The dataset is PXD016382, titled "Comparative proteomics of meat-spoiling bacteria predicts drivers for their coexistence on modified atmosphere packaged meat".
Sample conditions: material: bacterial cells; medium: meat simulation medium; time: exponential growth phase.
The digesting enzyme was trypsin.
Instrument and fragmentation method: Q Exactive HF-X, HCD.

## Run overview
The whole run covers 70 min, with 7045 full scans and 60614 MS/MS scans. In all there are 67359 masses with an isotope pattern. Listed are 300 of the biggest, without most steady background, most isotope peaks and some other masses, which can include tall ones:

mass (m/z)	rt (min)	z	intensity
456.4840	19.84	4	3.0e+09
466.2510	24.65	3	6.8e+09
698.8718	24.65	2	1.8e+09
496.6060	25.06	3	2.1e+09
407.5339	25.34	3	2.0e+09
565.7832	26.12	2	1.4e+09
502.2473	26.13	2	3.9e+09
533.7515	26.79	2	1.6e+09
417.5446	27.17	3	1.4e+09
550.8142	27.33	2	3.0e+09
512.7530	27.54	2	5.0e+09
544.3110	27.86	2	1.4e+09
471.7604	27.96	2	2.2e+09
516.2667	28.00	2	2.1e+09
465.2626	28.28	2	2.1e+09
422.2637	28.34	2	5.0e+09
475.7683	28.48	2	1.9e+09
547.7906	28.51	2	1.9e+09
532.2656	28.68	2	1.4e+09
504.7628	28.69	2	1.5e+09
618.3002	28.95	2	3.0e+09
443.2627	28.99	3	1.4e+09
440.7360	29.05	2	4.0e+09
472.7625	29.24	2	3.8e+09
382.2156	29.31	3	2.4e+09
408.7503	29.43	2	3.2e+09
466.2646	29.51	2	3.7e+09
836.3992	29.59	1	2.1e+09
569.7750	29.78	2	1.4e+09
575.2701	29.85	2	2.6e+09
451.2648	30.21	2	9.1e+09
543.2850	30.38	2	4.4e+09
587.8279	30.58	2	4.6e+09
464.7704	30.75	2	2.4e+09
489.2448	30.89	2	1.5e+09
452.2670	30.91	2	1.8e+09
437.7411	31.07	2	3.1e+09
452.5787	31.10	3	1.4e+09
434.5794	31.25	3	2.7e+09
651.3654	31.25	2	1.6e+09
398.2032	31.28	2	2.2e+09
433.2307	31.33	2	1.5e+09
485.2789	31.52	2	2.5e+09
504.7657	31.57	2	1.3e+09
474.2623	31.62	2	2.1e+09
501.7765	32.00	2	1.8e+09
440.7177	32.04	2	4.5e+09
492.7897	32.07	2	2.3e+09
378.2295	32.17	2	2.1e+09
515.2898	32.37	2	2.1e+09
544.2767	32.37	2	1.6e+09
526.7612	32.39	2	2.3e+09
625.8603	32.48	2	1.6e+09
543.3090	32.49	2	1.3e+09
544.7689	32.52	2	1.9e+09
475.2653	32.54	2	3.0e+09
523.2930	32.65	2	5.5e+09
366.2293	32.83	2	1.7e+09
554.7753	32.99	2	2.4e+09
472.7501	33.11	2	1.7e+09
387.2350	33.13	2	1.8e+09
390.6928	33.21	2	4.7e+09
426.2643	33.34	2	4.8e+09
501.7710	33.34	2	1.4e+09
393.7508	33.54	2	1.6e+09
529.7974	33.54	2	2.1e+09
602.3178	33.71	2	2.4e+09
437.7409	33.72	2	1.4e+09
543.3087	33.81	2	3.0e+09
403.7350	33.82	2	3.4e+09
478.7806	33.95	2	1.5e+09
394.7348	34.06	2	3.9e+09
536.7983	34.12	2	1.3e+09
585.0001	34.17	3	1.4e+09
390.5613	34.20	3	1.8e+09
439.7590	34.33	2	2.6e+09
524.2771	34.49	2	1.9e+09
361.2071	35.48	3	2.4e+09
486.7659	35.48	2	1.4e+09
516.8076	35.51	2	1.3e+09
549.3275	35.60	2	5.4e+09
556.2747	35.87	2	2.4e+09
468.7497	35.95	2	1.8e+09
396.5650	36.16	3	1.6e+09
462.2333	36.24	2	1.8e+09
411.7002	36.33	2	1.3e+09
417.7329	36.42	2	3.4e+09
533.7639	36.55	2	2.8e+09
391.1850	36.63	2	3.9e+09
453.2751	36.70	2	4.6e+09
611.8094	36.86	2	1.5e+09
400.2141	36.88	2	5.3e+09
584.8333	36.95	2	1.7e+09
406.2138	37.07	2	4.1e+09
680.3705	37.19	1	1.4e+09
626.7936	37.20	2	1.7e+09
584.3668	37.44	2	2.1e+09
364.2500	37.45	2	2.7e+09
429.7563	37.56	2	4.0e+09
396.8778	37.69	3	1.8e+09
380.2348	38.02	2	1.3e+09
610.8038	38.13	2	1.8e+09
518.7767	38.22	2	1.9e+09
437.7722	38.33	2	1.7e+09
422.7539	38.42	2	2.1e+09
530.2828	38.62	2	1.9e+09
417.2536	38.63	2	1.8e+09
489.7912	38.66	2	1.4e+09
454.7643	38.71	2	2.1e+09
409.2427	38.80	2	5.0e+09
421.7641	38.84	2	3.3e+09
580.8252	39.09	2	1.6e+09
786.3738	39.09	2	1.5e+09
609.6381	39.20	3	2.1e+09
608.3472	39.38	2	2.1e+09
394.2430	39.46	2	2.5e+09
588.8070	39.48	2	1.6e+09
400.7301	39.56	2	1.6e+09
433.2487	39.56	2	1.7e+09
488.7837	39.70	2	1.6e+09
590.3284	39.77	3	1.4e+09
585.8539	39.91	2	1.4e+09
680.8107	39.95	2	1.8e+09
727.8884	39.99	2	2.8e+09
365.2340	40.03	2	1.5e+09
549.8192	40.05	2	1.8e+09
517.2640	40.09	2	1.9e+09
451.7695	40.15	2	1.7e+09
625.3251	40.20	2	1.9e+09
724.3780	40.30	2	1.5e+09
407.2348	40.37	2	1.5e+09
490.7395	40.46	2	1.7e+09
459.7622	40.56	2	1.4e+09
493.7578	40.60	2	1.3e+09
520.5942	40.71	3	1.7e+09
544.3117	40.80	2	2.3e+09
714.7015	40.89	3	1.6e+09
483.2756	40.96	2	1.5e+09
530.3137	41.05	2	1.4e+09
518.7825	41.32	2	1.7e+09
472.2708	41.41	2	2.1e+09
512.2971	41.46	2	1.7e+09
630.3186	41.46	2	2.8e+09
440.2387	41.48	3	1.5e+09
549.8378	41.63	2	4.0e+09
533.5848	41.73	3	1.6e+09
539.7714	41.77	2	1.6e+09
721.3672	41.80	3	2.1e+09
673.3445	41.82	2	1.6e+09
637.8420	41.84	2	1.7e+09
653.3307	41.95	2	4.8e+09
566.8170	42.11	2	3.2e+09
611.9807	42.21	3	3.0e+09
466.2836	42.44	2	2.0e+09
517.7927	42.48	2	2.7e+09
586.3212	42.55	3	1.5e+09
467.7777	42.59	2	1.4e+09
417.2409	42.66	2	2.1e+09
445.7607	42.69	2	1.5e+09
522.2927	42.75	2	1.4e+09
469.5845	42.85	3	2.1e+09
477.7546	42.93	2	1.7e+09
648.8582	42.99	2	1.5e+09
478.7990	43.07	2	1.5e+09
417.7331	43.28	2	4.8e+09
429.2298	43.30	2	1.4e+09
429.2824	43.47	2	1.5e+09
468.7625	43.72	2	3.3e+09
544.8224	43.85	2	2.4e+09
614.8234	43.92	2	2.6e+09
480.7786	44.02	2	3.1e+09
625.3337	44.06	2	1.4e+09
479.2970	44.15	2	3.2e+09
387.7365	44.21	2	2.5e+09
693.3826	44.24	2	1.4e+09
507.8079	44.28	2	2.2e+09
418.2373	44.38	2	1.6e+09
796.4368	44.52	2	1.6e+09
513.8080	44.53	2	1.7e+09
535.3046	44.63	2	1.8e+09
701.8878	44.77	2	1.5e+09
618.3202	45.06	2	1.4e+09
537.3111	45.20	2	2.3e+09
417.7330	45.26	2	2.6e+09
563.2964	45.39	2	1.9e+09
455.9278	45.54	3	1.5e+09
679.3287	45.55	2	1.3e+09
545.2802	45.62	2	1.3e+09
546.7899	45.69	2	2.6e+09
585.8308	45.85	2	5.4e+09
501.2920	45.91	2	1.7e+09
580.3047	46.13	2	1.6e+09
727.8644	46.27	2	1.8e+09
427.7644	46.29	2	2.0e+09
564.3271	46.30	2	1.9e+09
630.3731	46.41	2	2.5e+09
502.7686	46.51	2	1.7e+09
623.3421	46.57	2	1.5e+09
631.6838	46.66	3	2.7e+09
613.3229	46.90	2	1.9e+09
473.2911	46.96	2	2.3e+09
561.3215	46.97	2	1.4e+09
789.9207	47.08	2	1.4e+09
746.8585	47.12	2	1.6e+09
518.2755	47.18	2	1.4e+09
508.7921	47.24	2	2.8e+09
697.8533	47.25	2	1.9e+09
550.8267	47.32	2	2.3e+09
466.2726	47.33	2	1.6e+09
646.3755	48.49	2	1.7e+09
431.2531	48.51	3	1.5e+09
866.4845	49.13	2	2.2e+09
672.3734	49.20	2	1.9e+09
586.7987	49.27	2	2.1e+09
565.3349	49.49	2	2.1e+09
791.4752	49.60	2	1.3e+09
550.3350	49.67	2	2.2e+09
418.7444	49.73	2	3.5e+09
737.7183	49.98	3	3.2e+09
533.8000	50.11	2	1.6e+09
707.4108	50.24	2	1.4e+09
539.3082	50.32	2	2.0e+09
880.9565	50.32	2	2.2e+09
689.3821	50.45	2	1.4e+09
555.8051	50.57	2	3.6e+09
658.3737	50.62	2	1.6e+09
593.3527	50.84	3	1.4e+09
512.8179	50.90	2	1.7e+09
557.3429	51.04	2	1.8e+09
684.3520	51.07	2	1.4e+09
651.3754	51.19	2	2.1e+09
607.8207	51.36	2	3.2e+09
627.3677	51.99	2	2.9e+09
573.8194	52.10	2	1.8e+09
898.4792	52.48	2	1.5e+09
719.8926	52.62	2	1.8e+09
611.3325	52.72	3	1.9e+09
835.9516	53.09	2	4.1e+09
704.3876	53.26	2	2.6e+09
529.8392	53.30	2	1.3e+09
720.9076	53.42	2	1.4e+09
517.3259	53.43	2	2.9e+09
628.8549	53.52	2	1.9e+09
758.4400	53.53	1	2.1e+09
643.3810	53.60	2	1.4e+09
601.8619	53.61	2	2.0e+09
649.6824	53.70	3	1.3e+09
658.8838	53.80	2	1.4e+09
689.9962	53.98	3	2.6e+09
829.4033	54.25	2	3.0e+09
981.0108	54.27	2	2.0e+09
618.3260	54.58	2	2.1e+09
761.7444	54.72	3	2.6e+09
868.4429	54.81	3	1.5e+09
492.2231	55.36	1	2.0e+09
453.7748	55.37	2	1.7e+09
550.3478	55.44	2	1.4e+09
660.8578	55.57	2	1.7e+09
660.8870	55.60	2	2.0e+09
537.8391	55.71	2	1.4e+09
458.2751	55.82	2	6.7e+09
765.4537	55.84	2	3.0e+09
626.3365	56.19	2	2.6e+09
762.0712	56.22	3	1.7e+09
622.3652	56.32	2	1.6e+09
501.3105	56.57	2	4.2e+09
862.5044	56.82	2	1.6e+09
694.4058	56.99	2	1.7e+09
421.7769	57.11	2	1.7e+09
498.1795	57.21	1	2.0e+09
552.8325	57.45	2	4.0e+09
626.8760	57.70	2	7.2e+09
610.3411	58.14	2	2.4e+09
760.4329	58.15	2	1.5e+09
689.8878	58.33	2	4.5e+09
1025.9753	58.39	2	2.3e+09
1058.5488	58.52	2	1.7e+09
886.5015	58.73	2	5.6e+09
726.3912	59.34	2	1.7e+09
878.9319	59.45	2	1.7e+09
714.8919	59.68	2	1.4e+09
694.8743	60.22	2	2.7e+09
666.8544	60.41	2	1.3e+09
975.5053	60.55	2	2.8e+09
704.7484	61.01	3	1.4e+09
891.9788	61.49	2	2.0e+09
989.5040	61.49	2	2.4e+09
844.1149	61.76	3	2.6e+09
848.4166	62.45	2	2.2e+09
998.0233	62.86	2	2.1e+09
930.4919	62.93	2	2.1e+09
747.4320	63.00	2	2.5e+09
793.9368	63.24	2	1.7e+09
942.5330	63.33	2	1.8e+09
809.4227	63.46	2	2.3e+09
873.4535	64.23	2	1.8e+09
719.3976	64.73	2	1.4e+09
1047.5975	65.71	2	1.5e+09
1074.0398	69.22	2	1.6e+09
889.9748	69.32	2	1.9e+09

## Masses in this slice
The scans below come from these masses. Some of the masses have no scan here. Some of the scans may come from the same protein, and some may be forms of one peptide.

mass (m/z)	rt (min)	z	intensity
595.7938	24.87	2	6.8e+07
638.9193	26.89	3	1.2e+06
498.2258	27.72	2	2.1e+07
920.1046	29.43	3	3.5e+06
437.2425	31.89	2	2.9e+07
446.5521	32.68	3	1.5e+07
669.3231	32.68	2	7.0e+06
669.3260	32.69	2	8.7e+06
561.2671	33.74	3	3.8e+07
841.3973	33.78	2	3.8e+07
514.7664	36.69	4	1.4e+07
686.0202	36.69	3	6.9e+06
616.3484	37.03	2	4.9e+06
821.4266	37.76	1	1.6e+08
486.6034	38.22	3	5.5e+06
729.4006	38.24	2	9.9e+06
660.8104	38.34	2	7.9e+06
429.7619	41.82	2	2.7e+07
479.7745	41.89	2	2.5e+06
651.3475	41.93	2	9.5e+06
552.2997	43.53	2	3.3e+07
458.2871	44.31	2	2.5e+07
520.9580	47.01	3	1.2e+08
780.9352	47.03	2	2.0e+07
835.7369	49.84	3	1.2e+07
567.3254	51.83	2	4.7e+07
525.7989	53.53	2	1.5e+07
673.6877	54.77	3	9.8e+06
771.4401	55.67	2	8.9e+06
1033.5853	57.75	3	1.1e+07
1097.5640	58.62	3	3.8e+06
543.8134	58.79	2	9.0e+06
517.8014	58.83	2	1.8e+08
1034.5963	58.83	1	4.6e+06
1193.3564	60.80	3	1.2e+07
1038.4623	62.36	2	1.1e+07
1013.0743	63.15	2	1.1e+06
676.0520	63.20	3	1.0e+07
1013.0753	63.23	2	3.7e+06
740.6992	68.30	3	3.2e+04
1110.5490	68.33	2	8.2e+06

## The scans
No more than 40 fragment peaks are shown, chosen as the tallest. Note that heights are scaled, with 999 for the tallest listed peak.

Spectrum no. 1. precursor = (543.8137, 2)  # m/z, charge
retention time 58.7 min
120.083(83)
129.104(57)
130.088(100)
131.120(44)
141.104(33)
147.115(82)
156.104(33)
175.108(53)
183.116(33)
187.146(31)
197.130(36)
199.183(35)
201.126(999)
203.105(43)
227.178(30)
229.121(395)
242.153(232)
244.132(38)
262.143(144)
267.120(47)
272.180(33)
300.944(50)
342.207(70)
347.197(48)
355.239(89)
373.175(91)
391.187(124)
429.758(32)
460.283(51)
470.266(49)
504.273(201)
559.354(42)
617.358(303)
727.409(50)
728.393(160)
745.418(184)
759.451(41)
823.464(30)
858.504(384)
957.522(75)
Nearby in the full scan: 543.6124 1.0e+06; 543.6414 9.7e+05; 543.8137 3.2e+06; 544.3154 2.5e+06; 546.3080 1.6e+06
Peaks accounted for:
mz,ion
147.115,y1
262.143,y2
391.187,y3
504.273,y4
617.358,y5
745.418,y6
858.504,y7
429.758,y7++
229.121,b2
342.207,b3
470.266,b4
129.104,y1-H2O
130.088,y1-NH3
244.132,y2-H2O
373.175,y3-H2O
727.409,y6-H2O
728.393,y6-NH3
201.126,a2
199.183,internal IL-CO
227.178,internal IL
242.153,internal LQ
355.239,internal ILQ
Suggested sequence: DILQIIEDK [very strong, 99%]

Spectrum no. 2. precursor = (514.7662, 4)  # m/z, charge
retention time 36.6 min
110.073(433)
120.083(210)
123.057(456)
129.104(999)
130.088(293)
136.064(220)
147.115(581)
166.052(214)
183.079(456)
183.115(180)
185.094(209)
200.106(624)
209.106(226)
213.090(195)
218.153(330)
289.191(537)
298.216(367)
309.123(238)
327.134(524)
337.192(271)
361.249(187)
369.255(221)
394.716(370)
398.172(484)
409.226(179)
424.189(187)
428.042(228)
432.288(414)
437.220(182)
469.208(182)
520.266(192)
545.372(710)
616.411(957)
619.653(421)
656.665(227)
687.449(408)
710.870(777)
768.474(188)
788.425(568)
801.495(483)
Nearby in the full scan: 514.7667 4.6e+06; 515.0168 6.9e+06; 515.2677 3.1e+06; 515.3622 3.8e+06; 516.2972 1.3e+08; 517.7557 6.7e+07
Peaks accounted for:
mz,ion
147.115,y1
788.425,y7
394.716,y7++
710.870,y12++
619.653,y16+++
200.106,b2
129.104,y1-H2O
130.088,y1-NH3
183.079,b2-NH3
437.220,internal VEAH
110.073,immonium H
120.083,immonium F
Suggested sequence: AQVEAHPEMFKPQSVTEK [weak, 60%]

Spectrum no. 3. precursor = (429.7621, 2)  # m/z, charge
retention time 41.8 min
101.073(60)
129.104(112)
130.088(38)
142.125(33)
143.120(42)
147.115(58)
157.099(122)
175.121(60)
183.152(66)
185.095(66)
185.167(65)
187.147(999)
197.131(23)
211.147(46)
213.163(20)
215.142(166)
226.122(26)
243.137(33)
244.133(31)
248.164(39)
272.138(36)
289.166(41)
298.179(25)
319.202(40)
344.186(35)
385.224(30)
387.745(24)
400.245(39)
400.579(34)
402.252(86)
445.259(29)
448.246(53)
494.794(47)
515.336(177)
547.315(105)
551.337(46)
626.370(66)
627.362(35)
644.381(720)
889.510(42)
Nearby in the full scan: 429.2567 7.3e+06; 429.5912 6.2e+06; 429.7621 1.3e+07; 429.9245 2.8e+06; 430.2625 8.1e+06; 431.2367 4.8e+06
Peaks accounted for:
mz,ion
175.121,y1
289.166,y2
402.252,y3
515.336,y4
644.381,y5
215.142,b2
344.186,b3
272.138,y2-NH3
385.224,y3-NH3
626.370,y5-H2O
197.131,b2-H2O
187.147,a2
243.137,internal IE
Suggested sequence: TIEILNR [very strong, 99%]
Further peaks fit a co-eluting peptide: SPLVDKVVEATK (3+, m/z 429.26): y1 147.115, b2 185.095, y2 248.164, b3 298.179, y3 319.202, y4 448.246, y5 547.315, y8 889.510

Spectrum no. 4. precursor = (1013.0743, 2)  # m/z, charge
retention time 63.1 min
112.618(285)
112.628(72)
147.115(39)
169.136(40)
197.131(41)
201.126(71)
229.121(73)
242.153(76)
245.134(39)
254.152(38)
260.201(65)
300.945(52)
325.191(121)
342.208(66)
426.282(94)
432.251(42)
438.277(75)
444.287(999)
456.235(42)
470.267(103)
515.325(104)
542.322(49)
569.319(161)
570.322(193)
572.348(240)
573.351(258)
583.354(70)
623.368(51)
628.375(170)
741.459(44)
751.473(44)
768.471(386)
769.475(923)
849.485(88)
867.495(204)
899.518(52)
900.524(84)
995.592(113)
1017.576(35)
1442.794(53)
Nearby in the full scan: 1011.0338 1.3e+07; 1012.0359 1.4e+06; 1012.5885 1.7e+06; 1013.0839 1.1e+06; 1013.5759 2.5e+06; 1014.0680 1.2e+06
Relative to scan 1, the neutral mass is about 938.52 Da heavier. The peaks in common include that scan's b2, b3, b4 and y1. Shifted by that mass: scan 1's y4 to 1442.794 (y13 here).
Peaks accounted for:
mz,ion
147.115,y1
260.201,y2
432.251,y4
628.375,y6
741.459,y7
1442.794,y13
229.121,b2
342.208,b3
470.267,b4
583.354,b5
201.126,a2
Suggested sequence: DILQIIEDKTDIPVGDLK [strong, 90%]

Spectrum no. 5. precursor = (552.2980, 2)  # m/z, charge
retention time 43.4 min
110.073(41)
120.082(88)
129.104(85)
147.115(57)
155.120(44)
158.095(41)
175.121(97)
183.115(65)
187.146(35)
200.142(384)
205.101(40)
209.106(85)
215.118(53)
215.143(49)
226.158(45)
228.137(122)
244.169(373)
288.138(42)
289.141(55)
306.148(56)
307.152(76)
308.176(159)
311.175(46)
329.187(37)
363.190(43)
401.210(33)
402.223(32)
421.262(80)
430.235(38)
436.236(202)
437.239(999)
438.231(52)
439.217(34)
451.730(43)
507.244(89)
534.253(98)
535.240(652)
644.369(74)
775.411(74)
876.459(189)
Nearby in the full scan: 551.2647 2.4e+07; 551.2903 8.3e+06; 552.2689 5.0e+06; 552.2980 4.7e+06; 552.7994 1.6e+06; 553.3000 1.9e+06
Peaks accounted for:
mz,ion
147.115,y1
244.169,y2
430.235,y4
644.369,y6
775.411,y7
876.459,y8
228.137,b2
329.187,b3
129.104,y1-H2O
226.158,y2-H2O
311.175,b3-H2O
200.142,a2
401.210,internal TIAD
Suggested sequence: NLTMTIADPK [very strong, 99%]

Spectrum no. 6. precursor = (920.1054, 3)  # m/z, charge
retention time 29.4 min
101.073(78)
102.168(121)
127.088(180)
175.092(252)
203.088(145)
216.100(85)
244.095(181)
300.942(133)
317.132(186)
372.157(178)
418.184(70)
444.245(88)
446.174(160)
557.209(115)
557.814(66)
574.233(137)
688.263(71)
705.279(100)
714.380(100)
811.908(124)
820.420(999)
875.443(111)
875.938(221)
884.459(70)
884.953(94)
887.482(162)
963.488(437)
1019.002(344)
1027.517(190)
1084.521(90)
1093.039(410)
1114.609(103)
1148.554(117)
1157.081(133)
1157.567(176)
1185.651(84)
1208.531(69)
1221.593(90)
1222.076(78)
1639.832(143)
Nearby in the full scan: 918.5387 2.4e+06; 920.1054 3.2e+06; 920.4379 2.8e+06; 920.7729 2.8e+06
Peaks accounted for:
mz,ion
887.482,y7
444.245,y7++
1114.609,y9
557.814,y9++
1185.651,y10
714.380,y12++
1639.832,y14
820.420,y14++
884.459,y15++
963.488,y17++
1027.517,y18++
1093.039,y19++
1157.081,y20++
1221.593,y21++
203.088,b2
317.132,b3
446.174,b4
574.233,b5
705.279,b6
811.908,y14-NH3++
875.443,y15-H2O++
875.938,y15-NH3++
1019.002,y18-NH3++
1084.521,y19-NH3++
1148.554,y20-NH3++
557.209,b5-NH3
175.092,a2
418.184,a4
216.100,internal QS
244.095,internal NE
372.157,internal NEQ
101.073,immonium Q
884.953,y15++ 13C
Suggested sequence: AMNEQMQSAQPDNQANINQQQNKK [strong, 90%]

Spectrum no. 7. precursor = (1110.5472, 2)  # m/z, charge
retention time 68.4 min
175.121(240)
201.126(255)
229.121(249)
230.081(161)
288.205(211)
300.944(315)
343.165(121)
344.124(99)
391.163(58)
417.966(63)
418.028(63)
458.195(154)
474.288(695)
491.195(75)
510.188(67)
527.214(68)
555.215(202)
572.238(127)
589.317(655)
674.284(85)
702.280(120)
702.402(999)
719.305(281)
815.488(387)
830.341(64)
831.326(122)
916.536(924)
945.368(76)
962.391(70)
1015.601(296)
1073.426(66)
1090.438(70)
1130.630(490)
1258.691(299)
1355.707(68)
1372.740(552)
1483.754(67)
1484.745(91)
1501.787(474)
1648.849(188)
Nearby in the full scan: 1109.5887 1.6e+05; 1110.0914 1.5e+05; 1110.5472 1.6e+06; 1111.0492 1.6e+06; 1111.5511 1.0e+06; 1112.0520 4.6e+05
Peaks accounted for:
mz,ion
175.121,y1
288.205,y2
474.288,y3
589.317,y4
702.402,y5
815.488,y6
916.536,y7
1015.601,y8
1130.630,y9
1258.691,y10
1372.740,y11
1501.787,y12
1648.849,y13
229.121,b2
343.165,b3
458.195,b4
572.238,b5
719.305,b6
962.391,b8
1355.707,y11-NH3
1483.754,y12-H2O
1484.745,y12-NH3
555.215,b5-NH3
702.280,b6-NH3
830.341,b7-H2O
831.326,b7-NH3
945.368,b8-NH3
1073.426,b9-NH3
201.126,a2
230.081,internal ND
344.124,internal NDN
391.163,internal NFE
491.195,internal NDNF
Suggested sequence: DLNDNFENQDVTILDWLR [very strong, 99%]

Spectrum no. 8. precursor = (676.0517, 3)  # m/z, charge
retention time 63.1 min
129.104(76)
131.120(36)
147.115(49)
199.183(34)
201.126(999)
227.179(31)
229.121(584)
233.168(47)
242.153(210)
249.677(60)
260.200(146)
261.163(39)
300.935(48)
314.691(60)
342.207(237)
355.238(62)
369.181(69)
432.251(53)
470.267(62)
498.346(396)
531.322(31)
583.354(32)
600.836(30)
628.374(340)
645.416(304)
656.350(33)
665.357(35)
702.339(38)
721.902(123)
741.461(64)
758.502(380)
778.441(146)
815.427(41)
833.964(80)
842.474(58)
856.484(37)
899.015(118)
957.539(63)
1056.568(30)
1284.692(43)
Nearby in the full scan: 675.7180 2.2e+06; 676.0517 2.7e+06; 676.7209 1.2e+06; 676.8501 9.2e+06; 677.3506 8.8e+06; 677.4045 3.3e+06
Peaks accounted for:
mz,ion
147.115,y1
260.200,y2
432.251,y4
531.322,y5
628.374,y6
314.691,y6++
741.461,y7
856.484,y8
957.539,y9
600.836,y11++
665.357,y12++
721.902,y13++
778.441,y14++
842.474,y15++
899.015,y16++
229.121,b2
342.207,b3
470.267,b4
583.354,b5
1284.692,b11
129.104,y1-H2O
656.350,y12-H2O++
833.964,y15-NH3++
201.126,a2
199.183,internal IL-CO
227.179,internal IL
242.153,internal LQ
355.238,internal ILQ
369.181,internal PVGD
Suggested sequence: DILQIIEDKTDIPVGDLK isolated at M+1 [very strong, 99%]

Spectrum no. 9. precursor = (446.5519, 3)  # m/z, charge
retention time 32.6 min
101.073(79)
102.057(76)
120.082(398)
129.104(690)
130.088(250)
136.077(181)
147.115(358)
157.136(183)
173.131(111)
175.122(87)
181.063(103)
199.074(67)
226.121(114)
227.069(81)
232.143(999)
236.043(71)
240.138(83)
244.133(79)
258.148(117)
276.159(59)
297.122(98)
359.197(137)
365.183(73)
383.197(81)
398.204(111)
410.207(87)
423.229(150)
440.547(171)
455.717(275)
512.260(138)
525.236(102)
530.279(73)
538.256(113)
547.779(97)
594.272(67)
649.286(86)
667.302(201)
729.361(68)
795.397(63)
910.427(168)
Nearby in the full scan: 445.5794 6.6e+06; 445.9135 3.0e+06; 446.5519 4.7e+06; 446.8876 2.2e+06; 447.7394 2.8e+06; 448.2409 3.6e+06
Peaks accounted for:
mz,ion
147.115,y1
276.159,y2
423.229,y3
538.256,y4
667.302,y5
795.397,y6
398.204,y6++
910.427,y7
455.717,y7++
512.260,y8++
547.779,y9++
129.104,y1-H2O
130.088,y1-NH3
258.148,y2-H2O
649.286,y5-H2O
227.069,b2-NH3
297.122,b3-H2O
410.207,b4-H2O
525.236,b5-H2O
101.073,a1
440.547,precursor-H2O+++
244.133,internal DK
102.057,immonium E
120.082,immonium F
Suggested sequence: QDAIDKEDFEK [very strong, 99%]

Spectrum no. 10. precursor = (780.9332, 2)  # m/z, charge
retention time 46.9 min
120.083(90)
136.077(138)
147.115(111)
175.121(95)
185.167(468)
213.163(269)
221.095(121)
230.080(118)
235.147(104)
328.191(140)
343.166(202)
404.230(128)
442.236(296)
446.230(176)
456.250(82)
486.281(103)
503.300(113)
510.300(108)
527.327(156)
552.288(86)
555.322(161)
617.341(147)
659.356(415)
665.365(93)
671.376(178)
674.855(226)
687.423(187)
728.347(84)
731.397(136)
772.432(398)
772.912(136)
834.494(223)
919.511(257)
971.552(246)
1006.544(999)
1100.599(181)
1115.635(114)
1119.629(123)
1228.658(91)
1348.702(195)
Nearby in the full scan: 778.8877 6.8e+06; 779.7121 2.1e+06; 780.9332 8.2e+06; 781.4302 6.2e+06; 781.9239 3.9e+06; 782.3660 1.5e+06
Peaks accounted for:
mz,ion
147.115,y1
446.230,y4
659.356,y6
919.511,y8
1006.544,y9
1119.629,y10
617.341,y11++
1348.702,y12
674.855,y12++
731.397,y13++
213.163,b2
328.191,b3
442.236,b4
555.322,b5
1115.635,b10
185.167,a2
527.327,a5
230.080,internal DN
343.166,internal LDN
456.250,internal LDNI
120.083,immonium F
Suggested sequence: VLDNISFIGRPSDK [very strong, 99%]
Further peaks fit a co-eluting peptide: GYLQEHFAIVGTAR (2+, m/z 781.42): y1 175.121, b2 221.095, y4 404.230, y5 503.300, y7 687.423, b6 728.347, y8 834.494, y9 971.552, y10 1100.599, y11 1228.658

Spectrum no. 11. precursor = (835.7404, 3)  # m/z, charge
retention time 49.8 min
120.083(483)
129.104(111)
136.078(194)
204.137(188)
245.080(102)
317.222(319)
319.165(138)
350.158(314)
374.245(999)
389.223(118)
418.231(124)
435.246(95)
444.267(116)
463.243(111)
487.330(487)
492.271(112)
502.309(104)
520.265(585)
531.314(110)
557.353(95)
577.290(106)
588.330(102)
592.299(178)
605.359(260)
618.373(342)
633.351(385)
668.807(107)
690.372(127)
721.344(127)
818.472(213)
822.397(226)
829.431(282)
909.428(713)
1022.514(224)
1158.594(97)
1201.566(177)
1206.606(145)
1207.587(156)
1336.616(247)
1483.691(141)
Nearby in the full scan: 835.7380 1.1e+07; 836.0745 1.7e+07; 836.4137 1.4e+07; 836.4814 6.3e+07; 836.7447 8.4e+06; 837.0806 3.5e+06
Peaks accounted for:
mz,ion
592.299,y5
721.344,y6
822.397,y7
909.428,y8
1022.514,y9
1207.587,b11
1336.616,b12
668.807,b12++
1483.691,b13
129.104,a2
120.083,immonium F
136.078,immonium Y
Suggested sequence: GVVDRVDTSYDEFISTESTQEK [strong, 90%]

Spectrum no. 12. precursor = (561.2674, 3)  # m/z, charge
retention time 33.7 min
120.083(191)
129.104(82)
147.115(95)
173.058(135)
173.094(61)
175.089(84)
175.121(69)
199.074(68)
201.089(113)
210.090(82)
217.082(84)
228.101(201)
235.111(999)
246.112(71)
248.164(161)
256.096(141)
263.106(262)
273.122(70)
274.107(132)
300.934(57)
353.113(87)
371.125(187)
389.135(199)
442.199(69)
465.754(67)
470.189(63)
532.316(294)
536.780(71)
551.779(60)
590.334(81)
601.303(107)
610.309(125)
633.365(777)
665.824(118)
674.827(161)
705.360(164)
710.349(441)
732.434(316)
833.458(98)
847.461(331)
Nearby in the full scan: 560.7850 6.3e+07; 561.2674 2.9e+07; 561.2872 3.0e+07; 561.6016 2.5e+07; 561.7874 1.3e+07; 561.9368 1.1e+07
Peaks accounted for:
mz,ion
175.121,y1
590.334,y5
705.360,y6
833.458,y7
610.309,y10++
674.827,y11++
710.349,y12++
263.106,b2
536.780,y9-H2O++
601.303,y10-H2O++
665.824,y11-H2O++
235.111,a2
173.094,internal AE-CO
201.089,internal AE
120.083,immonium F
Suggested sequence: DFAEEEQKDNTSLR [very strong, 99%]
Further peaks fit a co-eluting peptide: DGTDVTGNLTK (2+, m/z 560.79): y1 147.115, b2 173.058, y2 248.164, b3 274.107, b4 389.135, y5 532.316, y6 633.365, y7 732.434, y8 847.461

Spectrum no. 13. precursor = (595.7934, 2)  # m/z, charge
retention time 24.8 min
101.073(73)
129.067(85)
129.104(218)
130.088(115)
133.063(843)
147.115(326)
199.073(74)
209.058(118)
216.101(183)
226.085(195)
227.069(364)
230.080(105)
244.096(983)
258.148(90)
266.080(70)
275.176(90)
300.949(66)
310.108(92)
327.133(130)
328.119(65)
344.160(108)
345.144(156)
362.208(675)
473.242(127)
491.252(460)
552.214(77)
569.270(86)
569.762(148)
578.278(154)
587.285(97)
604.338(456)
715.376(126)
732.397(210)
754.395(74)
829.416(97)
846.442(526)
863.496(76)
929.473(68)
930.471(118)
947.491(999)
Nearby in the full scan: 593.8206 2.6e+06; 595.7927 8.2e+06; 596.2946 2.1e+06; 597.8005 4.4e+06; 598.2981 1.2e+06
Peaks accounted for:
mz,ion
147.115,y1
275.176,y2
362.208,y3
491.252,y4
604.338,y5
732.397,y6
846.442,y7
947.491,y8
244.096,b2
345.144,b3
129.104,y1-H2O
130.088,y1-NH3
258.148,y2-NH3
473.242,y4-H2O
715.376,y6-NH3
829.416,y7-NH3
929.473,y8-H2O
930.471,y8-NH3
226.085,b2-H2O
227.069,b2-NH3
327.133,b3-H2O
328.119,b3-NH3
216.101,a2
587.285,precursor-NH3++
344.160,internal QTN
101.073,immonium Q
Suggested sequence: DQTNQLESQK [very strong, 99%]

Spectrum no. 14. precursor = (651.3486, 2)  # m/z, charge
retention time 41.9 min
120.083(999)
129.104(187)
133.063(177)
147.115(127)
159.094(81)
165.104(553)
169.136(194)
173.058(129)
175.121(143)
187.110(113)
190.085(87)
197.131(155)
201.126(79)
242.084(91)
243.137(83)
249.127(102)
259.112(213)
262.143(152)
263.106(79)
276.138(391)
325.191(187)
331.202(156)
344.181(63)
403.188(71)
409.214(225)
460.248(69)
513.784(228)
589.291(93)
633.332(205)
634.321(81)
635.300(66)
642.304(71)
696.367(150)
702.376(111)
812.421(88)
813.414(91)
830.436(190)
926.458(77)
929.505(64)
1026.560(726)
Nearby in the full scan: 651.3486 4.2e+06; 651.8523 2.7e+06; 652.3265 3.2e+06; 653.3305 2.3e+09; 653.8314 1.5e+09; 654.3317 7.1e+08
Peaks accounted for:
mz,ion
147.115,y1
331.202,y3
460.248,y4
589.291,y5
702.376,y6
830.436,y7
929.505,y8
1026.560,y9
513.784,y9++
276.138,b2
129.104,y1-H2O
812.421,y7-H2O
813.414,y7-NH3
259.112,b2-NH3
169.136,internal PV-CO
197.131,internal PV
243.137,internal IE
325.191,internal QPV
696.367,internal PVQIEE
120.083,immonium F
Suggested sequence: FQPVQIEEPSK [very strong, 99%]

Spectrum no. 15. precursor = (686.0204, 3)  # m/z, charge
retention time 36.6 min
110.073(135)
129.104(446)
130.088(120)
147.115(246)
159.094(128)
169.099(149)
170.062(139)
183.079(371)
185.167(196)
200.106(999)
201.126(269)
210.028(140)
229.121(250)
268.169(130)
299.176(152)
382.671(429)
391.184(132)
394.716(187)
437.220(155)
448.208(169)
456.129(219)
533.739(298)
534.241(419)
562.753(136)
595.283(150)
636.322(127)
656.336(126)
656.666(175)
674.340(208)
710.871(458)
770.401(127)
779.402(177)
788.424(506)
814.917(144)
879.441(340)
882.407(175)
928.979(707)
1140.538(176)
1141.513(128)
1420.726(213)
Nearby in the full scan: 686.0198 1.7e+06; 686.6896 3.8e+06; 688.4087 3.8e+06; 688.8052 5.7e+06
Peaks accounted for:
mz,ion
147.115,y1
788.424,y7
394.716,y7++
1420.726,y12
710.871,y12++
779.402,y13++
814.917,y14++
879.441,y15++
928.979,y16++
200.106,b2
299.176,b3
636.322,b6
1140.538,b10
129.104,y1-H2O
130.088,y1-NH3
674.340,y6-NH3
183.079,b2-NH3
201.126,internal VT
229.121,internal VE
437.220,internal VEAH
110.073,immonium H
Suggested sequence: AQVEAHPEMFKPQSVTEK [strong, 90%]

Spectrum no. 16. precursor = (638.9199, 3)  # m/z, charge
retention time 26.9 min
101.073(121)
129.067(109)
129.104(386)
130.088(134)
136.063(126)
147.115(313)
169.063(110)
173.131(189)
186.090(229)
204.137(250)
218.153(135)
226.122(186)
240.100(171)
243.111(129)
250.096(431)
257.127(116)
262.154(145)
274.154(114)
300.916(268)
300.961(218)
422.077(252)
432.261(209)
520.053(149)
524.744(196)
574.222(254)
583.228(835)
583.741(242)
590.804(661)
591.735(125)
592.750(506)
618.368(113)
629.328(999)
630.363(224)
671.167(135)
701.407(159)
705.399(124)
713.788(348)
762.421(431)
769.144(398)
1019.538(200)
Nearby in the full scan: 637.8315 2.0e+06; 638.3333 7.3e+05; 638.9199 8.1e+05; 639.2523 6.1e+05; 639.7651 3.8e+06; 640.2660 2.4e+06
Peaks accounted for: none
Suggested sequence: no confident match

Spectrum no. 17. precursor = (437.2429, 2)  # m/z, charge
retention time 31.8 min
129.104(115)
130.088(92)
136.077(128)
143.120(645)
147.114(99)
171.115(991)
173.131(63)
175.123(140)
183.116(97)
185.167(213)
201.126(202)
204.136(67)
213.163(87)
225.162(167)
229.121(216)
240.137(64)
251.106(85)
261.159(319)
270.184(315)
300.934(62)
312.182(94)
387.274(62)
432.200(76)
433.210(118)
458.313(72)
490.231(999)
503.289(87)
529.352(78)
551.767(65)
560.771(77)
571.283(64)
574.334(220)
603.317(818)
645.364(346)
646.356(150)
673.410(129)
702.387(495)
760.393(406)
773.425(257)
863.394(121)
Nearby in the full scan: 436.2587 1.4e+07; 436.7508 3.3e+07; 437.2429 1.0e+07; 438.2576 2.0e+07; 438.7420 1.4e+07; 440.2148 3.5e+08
Peaks accounted for:
mz,ion
147.114,y1
503.289,y4
645.364,y6
760.393,y7
229.121,b2
129.104,y1-H2O
130.088,y1-NH3
201.126,a2
Suggested sequence: IDAADQLK [very strong, 99%]
Further peaks fit a co-eluting peptide: VAVLGGDGGK (2+, m/z 436.75): b2 171.115, y2 204.136, y3 261.159, b3 270.184, y5 433.210, y6 490.231, y7 603.317, y8 702.387, y9 773.425

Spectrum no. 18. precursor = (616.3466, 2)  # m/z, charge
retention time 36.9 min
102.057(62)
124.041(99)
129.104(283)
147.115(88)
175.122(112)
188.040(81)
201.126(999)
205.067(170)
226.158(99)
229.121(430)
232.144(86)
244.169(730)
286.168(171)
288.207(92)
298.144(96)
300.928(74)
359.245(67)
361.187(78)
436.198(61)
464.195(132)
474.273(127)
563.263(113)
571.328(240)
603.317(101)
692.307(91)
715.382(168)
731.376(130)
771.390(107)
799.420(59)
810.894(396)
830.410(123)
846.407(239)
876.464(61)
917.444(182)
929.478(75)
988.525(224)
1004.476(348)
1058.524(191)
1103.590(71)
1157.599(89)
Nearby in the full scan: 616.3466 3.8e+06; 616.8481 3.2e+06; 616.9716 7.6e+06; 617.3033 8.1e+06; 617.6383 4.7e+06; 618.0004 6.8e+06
Against scan 5, this peptide measures about 128.10 Da heavier. The peaks in common include scan 5's y1, y2 and y8.
Peaks accounted for:
mz,ion
147.115,y1
244.169,y2
876.464,y8
1103.590,y10
988.525,b9
129.104,y1-H2O
226.158,y2-H2O
Suggested sequence: KNLTMTIADPK [strong, 90%]
Further peaks fit a co-eluting peptide: VEPNDHVEVDGSPIEGR (3+, m/z 616.97): y1 175.122, b2 229.121, y2 232.144, y3 361.187, y4 474.273, y5 571.328, b6 692.307, y7 715.382, y8 830.410, y9 929.478, y10 1058.524, y11 1157.599

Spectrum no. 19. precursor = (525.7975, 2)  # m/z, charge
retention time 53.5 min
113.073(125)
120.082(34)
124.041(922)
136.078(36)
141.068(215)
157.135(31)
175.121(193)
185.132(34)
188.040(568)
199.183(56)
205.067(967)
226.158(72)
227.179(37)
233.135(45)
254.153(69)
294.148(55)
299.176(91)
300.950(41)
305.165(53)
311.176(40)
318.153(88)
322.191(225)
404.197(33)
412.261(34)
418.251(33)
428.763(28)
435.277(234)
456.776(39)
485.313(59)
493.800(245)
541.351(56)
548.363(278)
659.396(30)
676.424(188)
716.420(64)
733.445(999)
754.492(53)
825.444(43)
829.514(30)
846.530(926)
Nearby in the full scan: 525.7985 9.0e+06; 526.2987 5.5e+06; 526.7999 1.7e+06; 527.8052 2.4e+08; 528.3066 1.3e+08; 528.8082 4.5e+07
Peaks accounted for:
mz,ion
175.121,y1
322.191,y2
435.277,y3
548.363,y4
676.424,y5
733.445,y6
846.530,y7
205.067,b2
318.153,b3
305.165,y2-NH3
418.251,y3-NH3
659.396,y5-NH3
716.420,y6-NH3
141.068,b2-CH4SO
254.153,b3-CH4SO
311.176,b4-CH4SO
493.800,precursor-CH4SO++
199.183,internal LL-CO
227.179,internal LL
299.176,internal LGQ
412.261,internal LGQL
120.082,immonium F
Suggested sequence: GM[Oxidation]LGQLLFR [very strong, 99%]

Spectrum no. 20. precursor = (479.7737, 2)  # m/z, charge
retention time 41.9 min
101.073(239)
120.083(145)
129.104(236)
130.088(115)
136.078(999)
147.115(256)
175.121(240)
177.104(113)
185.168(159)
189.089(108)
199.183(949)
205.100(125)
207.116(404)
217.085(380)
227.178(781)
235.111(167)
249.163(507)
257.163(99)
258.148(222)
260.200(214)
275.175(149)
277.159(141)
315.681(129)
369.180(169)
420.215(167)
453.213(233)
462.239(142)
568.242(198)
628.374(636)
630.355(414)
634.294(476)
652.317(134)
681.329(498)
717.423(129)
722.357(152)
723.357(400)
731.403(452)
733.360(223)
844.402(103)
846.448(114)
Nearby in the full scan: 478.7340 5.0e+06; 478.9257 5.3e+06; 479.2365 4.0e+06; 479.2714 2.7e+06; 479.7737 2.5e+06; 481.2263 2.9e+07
Peaks accounted for:
mz,ion
147.115,y1
260.200,y2
628.374,y6
217.085,b2
130.088,y1-NH3
189.089,a2
Suggested sequence: TDIPVGDLK isolated at M+1 [moderate, 70%]

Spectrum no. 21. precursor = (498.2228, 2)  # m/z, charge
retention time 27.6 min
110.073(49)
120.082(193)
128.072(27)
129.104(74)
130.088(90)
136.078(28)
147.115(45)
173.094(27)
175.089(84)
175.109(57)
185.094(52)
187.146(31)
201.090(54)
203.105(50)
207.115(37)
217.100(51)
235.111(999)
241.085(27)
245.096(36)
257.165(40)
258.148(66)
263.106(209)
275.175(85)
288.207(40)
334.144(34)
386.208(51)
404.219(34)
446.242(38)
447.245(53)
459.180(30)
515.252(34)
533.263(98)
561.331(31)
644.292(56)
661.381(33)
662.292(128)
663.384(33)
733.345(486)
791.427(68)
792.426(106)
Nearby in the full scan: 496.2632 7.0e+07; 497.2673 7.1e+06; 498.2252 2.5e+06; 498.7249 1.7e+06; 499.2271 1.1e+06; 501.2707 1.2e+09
Peaks accounted for:
mz,ion
147.115,y1
275.175,y2
404.219,y3
533.263,y4
733.345,y6
263.106,b2
334.144,b3
129.104,y1-H2O
130.088,y1-NH3
257.165,y2-H2O
258.148,y2-NH3
386.208,y3-H2O
515.252,y4-H2O
644.292,y5-H2O
245.096,b2-H2O
235.111,a2
173.094,internal AE-CO
201.090,internal AE
459.180,internal AEEE
120.082,immonium F
Suggested sequence: DFAEEEQK [strong, 90%]

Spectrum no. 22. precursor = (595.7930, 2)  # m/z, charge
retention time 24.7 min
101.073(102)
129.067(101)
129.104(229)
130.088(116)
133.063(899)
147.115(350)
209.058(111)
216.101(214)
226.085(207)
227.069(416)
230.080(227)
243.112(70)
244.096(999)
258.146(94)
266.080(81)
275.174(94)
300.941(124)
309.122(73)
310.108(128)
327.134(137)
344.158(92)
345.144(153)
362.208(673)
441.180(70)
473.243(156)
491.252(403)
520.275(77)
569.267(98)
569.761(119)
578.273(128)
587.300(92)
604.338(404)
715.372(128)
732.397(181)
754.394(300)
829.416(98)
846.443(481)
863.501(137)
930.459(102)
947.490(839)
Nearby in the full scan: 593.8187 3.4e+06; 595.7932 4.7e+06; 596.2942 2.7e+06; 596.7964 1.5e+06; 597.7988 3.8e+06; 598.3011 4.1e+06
The same precursor as scan 13 and at about the same time. Recurring here: that scan's y1, y2, y3, y4, y5, y6, y7 and y8.
Peaks accounted for:
mz,ion
147.115,y1
275.174,y2
362.208,y3
491.252,y4
604.338,y5
732.397,y6
846.443,y7
947.490,y8
244.096,b2
345.144,b3
129.104,y1-H2O
130.088,y1-NH3
258.146,y2-NH3
473.243,y4-H2O
715.372,y6-NH3
829.416,y7-NH3
930.459,y8-NH3
226.085,b2-H2O
227.069,b2-NH3
327.134,b3-H2O
441.180,b4-H2O
216.101,a2
243.112,internal NQ
344.158,internal QTN
101.073,immonium Q
Suggested sequence: DQTNQLESQK [very strong, 99%]

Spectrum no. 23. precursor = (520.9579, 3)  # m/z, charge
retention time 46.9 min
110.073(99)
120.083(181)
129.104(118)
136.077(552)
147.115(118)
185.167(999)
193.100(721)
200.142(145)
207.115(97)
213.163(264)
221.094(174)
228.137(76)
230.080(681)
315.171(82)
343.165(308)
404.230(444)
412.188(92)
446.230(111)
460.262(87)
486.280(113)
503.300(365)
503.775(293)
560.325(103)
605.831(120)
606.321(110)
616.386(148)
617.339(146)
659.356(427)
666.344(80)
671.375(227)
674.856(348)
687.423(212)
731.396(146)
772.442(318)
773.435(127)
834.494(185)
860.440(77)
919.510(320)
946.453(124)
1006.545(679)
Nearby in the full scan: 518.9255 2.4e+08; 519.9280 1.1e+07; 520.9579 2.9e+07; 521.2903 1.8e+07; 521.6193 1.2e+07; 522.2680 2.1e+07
Same neutral mass as scan 10, at another charge and at about the same time. Recurring here: scan 10's y1, y4, y6, y8, y9, y11++, y12++ and y13++.
Peaks accounted for:
mz,ion
147.115,y1
446.230,y4
659.356,y6
772.442,y7
919.510,y8
460.262,y8++
1006.545,y9
503.775,y9++
617.339,y11++
674.856,y12++
731.396,y13++
213.163,b2
129.104,y1-H2O
666.344,y12-NH3++
185.167,a2
200.142,internal NI-CO
228.137,internal NI
230.080,internal DN
315.171,internal NIS
343.165,internal LDN
120.083,immonium F
Suggested sequence: VLDNISFIGRPSDK [very strong, 99%]
Further peaks fit a co-eluting peptide: GYLQEHFAIVGTAR (3+, m/z 521.28): b2 221.094, y4 404.230, y5 503.300, y6 616.386, y7 687.423, y8 834.494, b8 946.453

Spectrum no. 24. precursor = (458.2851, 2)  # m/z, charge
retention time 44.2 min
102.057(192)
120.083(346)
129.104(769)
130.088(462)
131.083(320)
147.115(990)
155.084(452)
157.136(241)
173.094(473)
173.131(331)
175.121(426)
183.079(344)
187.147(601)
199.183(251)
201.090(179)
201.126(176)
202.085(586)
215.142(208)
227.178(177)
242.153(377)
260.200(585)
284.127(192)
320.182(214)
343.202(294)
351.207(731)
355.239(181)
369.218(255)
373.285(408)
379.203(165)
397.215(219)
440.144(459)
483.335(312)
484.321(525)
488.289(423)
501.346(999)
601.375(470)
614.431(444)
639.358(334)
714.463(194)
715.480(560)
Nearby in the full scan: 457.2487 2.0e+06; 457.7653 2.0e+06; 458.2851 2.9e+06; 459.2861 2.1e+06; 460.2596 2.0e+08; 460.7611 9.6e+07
Peaks accounted for:
mz,ion
147.115,y1
260.200,y2
373.285,y3
501.346,y4
614.431,y5
715.480,y6
201.090,b2
129.104,y1-H2O
130.088,y1-NH3
483.335,y4-H2O
484.321,y4-NH3
183.079,b2-H2O
284.127,b3-H2O
397.215,b4-H2O
102.057,a1
173.094,a2
187.147,internal TI-CO
199.183,internal IL-CO
215.142,internal TI
227.178,internal IL
242.153,internal IQ
343.202,internal TIQ
355.239,internal IQI
Suggested sequence: EATIQILK [very strong, 99%]

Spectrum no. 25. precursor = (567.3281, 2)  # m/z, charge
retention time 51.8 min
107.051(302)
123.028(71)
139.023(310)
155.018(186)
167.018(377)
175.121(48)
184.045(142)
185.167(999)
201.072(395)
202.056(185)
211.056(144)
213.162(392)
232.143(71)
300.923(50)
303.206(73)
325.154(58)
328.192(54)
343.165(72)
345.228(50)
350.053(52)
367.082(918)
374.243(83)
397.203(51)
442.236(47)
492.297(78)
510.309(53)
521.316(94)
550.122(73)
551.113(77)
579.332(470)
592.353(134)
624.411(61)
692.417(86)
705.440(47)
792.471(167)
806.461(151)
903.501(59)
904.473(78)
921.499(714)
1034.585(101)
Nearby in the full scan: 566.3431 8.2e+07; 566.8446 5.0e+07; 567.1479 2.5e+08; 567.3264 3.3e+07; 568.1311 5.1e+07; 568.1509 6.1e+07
Relative to scan 10, the neutral mass is about 427.21 Da lighter. Shared peaks include scan 10's b2, b3 and b4. Shifted by that mass: that scan's y6 to 232.143 (y2 here), y8 to 492.297 (y4 here), y9 to 579.332 (y5 here), y10 to 692.417 (y6 here).
Peaks accounted for:
mz,ion
175.121,y1
232.143,y2
345.228,y3
492.297,y4
579.332,y5
692.417,y6
806.461,y7
1034.585,y9
213.162,b2
328.192,b3
442.236,b4
185.167,a2
343.165,internal LDN
Suggested sequence: VLDNISFIGR [very strong, 99%]

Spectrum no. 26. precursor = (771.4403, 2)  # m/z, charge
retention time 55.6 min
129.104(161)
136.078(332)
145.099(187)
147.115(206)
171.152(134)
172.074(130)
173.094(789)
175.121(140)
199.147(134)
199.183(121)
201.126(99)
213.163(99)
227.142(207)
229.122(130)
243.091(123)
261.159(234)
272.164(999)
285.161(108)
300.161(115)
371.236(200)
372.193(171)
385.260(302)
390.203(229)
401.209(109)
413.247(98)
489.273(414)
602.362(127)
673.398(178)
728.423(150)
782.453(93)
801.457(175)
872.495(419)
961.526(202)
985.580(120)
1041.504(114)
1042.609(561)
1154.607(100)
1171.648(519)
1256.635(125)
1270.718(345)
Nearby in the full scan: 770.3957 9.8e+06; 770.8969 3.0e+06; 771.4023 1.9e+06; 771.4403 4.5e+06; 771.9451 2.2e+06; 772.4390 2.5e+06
Peaks accounted for:
mz,ion
147.115,y1
261.159,y2
390.203,y3
489.273,y4
602.362,y5
673.398,y6
801.457,y7
872.495,y8
985.580,y9
1042.609,y10
1171.648,y11
1270.718,y12
173.094,b2
272.164,b3
371.236,b4
129.104,y1-H2O
372.193,y3-H2O
145.099,a2
171.152,internal VV-CO
199.147,internal VV
201.126,internal VE-CO
213.163,internal IV
229.122,internal VE
300.161,internal EGL
413.247,internal AIVE
Suggested sequence: TAVVEGLAQAIVENK [very strong, 99%]

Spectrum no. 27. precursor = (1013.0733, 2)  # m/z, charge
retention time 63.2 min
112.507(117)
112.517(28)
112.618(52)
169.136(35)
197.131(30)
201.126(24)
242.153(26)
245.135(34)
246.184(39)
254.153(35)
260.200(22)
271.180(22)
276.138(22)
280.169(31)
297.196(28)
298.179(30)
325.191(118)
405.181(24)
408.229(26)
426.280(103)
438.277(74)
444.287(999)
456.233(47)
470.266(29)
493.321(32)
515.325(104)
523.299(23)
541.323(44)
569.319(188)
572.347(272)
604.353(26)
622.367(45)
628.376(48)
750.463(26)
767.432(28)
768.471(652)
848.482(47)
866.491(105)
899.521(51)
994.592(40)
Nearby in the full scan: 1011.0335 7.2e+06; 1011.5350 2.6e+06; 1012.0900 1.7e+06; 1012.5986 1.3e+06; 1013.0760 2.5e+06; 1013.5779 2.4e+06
Same precursor as scan 4 and at about the same time. The peaks in common include scan 4's b4, y2 and y6.
Peaks accounted for:
mz,ion
260.200,y2
628.376,y6
470.266,b4
201.126,a2
Suggested sequence: DILQIIEDKTDIPVGDLK [weak, 60%]

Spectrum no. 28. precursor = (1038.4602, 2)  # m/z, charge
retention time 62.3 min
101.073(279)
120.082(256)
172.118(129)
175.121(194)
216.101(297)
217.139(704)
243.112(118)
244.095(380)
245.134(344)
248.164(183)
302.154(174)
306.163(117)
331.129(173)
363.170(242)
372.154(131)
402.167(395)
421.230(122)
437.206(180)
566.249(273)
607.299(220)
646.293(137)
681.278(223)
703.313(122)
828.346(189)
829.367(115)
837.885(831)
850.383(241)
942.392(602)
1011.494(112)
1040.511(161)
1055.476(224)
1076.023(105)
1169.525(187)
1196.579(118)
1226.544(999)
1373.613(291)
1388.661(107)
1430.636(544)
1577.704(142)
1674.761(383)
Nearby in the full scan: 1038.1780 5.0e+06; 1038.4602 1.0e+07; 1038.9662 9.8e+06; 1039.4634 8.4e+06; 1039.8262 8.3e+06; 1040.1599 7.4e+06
Peaks accounted for:
mz,ion
175.121,y1
306.163,y2
437.206,y3
566.249,y4
681.278,y5
828.346,y6
942.392,y7
1055.476,y8
1169.525,y9
1226.544,y10
1373.613,y11
1430.636,y12
1577.704,y13
1674.761,y14
837.885,y14++
402.167,b4
646.293,b6
703.313,b7
850.383,b8
829.367,y14-NH3++
216.101,internal SQ
244.095,internal QD
245.134,internal PF
302.154,internal PFG
331.129,internal SQD
101.073,immonium Q
120.082,immonium F
Suggested sequence: ASQDPFGFGNINFDEMMR [very strong, 99%]

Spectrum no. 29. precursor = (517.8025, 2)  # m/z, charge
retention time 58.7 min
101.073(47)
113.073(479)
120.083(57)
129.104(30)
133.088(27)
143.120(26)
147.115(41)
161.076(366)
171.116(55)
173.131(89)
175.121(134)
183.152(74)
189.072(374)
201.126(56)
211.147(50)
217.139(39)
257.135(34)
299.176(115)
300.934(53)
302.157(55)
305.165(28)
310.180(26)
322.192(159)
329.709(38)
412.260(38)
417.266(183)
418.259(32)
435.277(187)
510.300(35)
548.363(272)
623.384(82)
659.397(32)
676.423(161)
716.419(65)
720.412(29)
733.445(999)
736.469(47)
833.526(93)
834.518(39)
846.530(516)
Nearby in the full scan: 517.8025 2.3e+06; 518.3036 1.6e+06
Against scan 19, this peptide measures about 15.99 Da lighter. Shared peaks include scan 19's y1, y2, y3, y4, y5, y6 and y7. Shifted by that mass: scan 19's b2 to 189.072, b3 to 302.157.
Peaks accounted for:
mz,ion
175.121,y1
322.192,y2
435.277,y3
548.363,y4
676.423,y5
733.445,y6
846.530,y7
189.072,b2
302.157,b3
305.165,y2-NH3
417.266,y3-H2O
659.397,y5-NH3
716.419,y6-NH3
161.076,a2
143.120,internal LG-CO
171.116,internal LG
299.176,internal LGQ
412.260,internal LGQL
101.073,immonium Q
120.083,immonium F
Suggested sequence: GMLGQLLFR [very strong, 99%]

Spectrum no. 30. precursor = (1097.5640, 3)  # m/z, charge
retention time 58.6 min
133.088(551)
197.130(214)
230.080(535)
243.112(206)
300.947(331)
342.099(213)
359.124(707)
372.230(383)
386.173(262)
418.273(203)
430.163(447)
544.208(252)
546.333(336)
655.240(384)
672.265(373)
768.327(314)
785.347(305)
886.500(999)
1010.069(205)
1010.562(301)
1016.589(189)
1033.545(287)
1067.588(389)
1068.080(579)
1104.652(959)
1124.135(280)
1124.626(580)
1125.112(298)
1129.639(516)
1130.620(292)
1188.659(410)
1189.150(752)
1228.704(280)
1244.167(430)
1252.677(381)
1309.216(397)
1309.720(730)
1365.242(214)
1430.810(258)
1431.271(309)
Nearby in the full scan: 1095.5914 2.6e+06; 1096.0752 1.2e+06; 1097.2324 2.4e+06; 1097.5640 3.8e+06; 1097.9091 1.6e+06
Peaks accounted for:
mz,ion
418.273,y4
546.333,y5
1129.639,y11
1228.704,y12
1010.069,y19++
1067.588,y20++
1124.135,y21++
1188.659,y22++
1252.677,y23++
1309.216,y24++
230.080,b2
359.124,b3
430.163,b4
544.208,b5
672.265,b6
785.347,b7
1244.167,y23-NH3++
342.099,b3-NH3
655.240,b6-NH3
768.327,b7-NH3
1010.562,y19++ 13C
1189.150,y22++ 13C
1309.720,y24++ 13C
Suggested sequence: DNEANQLQELDNQLAQHVVGQDIAVQTVAK isolated at M+2 [moderate, 80%]; or DNEANQLQELDN[Deamidated]QLAQHVVGQDIAVQTVAK isolated at M+1 [very weak, 5%]
A deamidated peptide is hard to tell from a heavier isotope of the unmodified one.

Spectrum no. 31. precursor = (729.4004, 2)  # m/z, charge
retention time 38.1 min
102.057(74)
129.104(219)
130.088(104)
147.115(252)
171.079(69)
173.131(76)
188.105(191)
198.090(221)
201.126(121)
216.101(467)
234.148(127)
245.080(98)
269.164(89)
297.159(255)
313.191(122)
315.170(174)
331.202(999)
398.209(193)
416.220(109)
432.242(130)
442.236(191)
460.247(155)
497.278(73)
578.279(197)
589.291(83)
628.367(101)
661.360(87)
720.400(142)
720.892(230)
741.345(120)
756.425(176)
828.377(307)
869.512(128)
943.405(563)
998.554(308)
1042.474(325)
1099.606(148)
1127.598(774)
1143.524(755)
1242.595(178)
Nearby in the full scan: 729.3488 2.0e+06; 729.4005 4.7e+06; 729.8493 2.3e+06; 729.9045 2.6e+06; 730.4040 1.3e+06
Against scan 14, the neutral mass is about 156.10 Da heavier. Recurring here: that scan's y1, y3, y4 and y5. Moved by the same mass: scan 14's b2 to 432.242 (b3 here).
Peaks accounted for:
mz,ion
147.115,y1
234.148,y2
331.202,y3
460.247,y4
589.291,y5
432.242,b3
628.367,b5
756.425,b6
869.512,b7
998.554,b8
1127.598,b9
129.104,y1-H2O
130.088,y1-NH3
313.191,y3-H2O
442.236,y4-H2O
1099.606,a9
720.400,precursor-H2O++
720.892,precursor-NH3++
102.057,immonium E
Suggested sequence: RFQPVQIEEPSK [very strong, 99%]
Further peaks fit a co-eluting peptide: NTVTVDSYGSGMAR (2+, m/z 729.35): b2 216.101, b3 315.170, b4 416.220, y6 578.279, y7 741.345, y8 828.377, y9 943.405, y10 1042.474, y11 1143.524, y12 1242.595

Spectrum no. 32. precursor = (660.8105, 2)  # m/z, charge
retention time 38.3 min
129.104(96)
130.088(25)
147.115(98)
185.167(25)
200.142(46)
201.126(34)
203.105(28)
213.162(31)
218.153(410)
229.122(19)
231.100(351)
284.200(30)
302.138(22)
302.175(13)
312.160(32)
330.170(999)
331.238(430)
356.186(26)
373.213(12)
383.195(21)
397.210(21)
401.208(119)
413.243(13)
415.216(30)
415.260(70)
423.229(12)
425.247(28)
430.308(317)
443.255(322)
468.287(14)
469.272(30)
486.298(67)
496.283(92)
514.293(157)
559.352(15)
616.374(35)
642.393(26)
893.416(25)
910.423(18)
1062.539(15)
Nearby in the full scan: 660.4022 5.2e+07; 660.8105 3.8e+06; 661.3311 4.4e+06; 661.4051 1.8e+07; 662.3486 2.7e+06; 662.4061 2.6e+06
Compared with scan 9, the neutral mass is about 17.03 Da lighter. The peaks in common include scan 9's y1, y3 and y7.
Peaks accounted for:
mz,ion
147.115,y1
423.229,y3
910.423,y7
129.104,y1-H2O
130.088,y1-NH3
Suggested sequence: [Gln->pyro-Glu]-QDAIDKEDFEK [strong, 90%]

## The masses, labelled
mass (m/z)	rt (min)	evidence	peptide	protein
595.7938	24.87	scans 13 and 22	DQTNQLESQK	ClpB protein (A0ABM9V2D3)
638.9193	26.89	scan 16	unknown	-
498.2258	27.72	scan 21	DFAEEEQK	ABC transporter ATP-binding protein uup (A0A9Q3SY30)
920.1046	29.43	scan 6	AMNEQMQSAQPDNQANINQQQNKK	ClpB protein (A0ABM9V2D3)
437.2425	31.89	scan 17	IDAADQLK	ClpB protein (A0ABM9V2D3)
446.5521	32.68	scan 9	QDAIDKEDFEK	ClpB protein (A0ABM9V2D3)
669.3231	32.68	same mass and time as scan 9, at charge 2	QDAIDKEDFEK	ClpB protein (A0ABM9V2D3)
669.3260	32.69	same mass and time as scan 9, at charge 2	QDAIDKEDFEK	ClpB protein (A0ABM9V2D3)
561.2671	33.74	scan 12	DFAEEEQKDNTSLR	ABC transporter ATP-binding protein uup (A0A9Q3SY30)
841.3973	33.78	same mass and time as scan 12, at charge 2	DFAEEEQKDNTSLR	ABC transporter ATP-binding protein uup (A0A9Q3SY30)
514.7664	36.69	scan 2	AQVEAHPEMFKPQSVTEK (uncertain)	ClpB protein (A0ABM9V2D3), if the peptide is right
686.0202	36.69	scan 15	AQVEAHPEMFKPQSVTEK	ClpB protein (A0ABM9V2D3)
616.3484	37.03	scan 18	KNLTMTIADPK	ClpB protein (A0ABM9V2D3)
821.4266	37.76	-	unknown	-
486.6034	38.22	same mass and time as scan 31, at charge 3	RFQPVQIEEPSK	ClpB protein (A0ABM9V2D3)
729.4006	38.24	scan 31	RFQPVQIEEPSK	ClpB protein (A0ABM9V2D3)
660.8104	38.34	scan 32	[Gln->pyro-Glu]-QDAIDKEDFEK	ClpB protein (A0ABM9V2D3)
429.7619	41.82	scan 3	TIEILNR	ClpB protein (A0ABM9V2D3)
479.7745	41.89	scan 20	TDIPVGDLK isolated at M+1 (uncertain)	ClpB protein (A0ABM9V2D3), if the peptide is right
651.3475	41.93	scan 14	FQPVQIEEPSK	ClpB protein (A0ABM9V2D3)
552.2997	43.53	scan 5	NLTMTIADPK	ClpB protein (A0ABM9V2D3)
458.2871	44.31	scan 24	EATIQILK	ClpB protein (A0ABM9V2D3)
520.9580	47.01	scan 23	VLDNISFIGRPSDK	ABC transporter ATP-binding protein uup (A0A9Q3SY30)
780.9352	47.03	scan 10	VLDNISFIGRPSDK	ABC transporter ATP-binding protein uup (A0A9Q3SY30)
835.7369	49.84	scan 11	GVVDRVDTSYDEFISTESTQEK	ABC transporter ATP-binding protein uup (A0A9Q3SY30)
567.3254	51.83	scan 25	VLDNISFIGR	ABC transporter ATP-binding protein uup (A0A9Q3SY30)
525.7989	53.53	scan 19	GM[Oxidation]LGQLLFR	ABC transporter ATP-binding protein uup (A0A9Q3SY30)
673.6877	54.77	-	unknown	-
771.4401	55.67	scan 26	TAVVEGLAQAIVENK	ClpB protein (A0ABM9V2D3)
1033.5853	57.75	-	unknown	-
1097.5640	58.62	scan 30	DNEANQLQELDNQLAQHVVGQDIAVQTVAK isolated at M+2 (uncertain)	ClpB protein (A0ABM9V2D3)
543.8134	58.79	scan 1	DILQIIEDK	ClpB protein (A0ABM9V2D3)
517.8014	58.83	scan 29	GMLGQLLFR	ABC transporter ATP-binding protein uup (A0A9Q3SY30)
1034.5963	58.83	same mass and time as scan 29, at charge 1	GMLGQLLFR	ABC transporter ATP-binding protein uup (A0A9Q3SY30)
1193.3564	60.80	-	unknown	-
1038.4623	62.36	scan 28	ASQDPFGFGNINFDEMMR	ClpB protein (A0ABM9V2D3)
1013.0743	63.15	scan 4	DILQIIEDKTDIPVGDLK	ClpB protein (A0ABM9V2D3)
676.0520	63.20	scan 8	DILQIIEDKTDIPVGDLK isolated at M+1	ClpB protein (A0ABM9V2D3)
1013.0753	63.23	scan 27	DILQIIEDKTDIPVGDLK (uncertain)	ClpB protein (A0ABM9V2D3), if the peptide is right
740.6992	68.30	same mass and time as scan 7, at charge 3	DLNDNFENQDVTILDWLR	ABC transporter ATP-binding protein uup (A0A9Q3SY30)
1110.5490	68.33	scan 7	DLNDNFENQDVTILDWLR	ABC transporter ATP-binding protein uup (A0A9Q3SY30)

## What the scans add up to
- Scans 1, 3, 4, 5, 6, 8, 9, 13, 14, 15, 17, 18, 22, 24, 26, 28, 30, 31 and 32: 16 peptides of ClpB protein (C122C_0485, A0ABM9V2D3). These scans cover residues 2-43, 82-88, 105-119, 222-241, 291-301, 307-325 and 331-406 of its 687 residues. Scans 2, 20 and 27 may belong here too.
- Scans 7, 10, 11, 12, 19, 21, 23, 25 and 29: 7 peptides of ABC transporter ATP-binding protein uup (C122C_1220, A0A9Q3SY30). These scans cover residues 334-347, 390-430 and 514-535 of its 540 residues.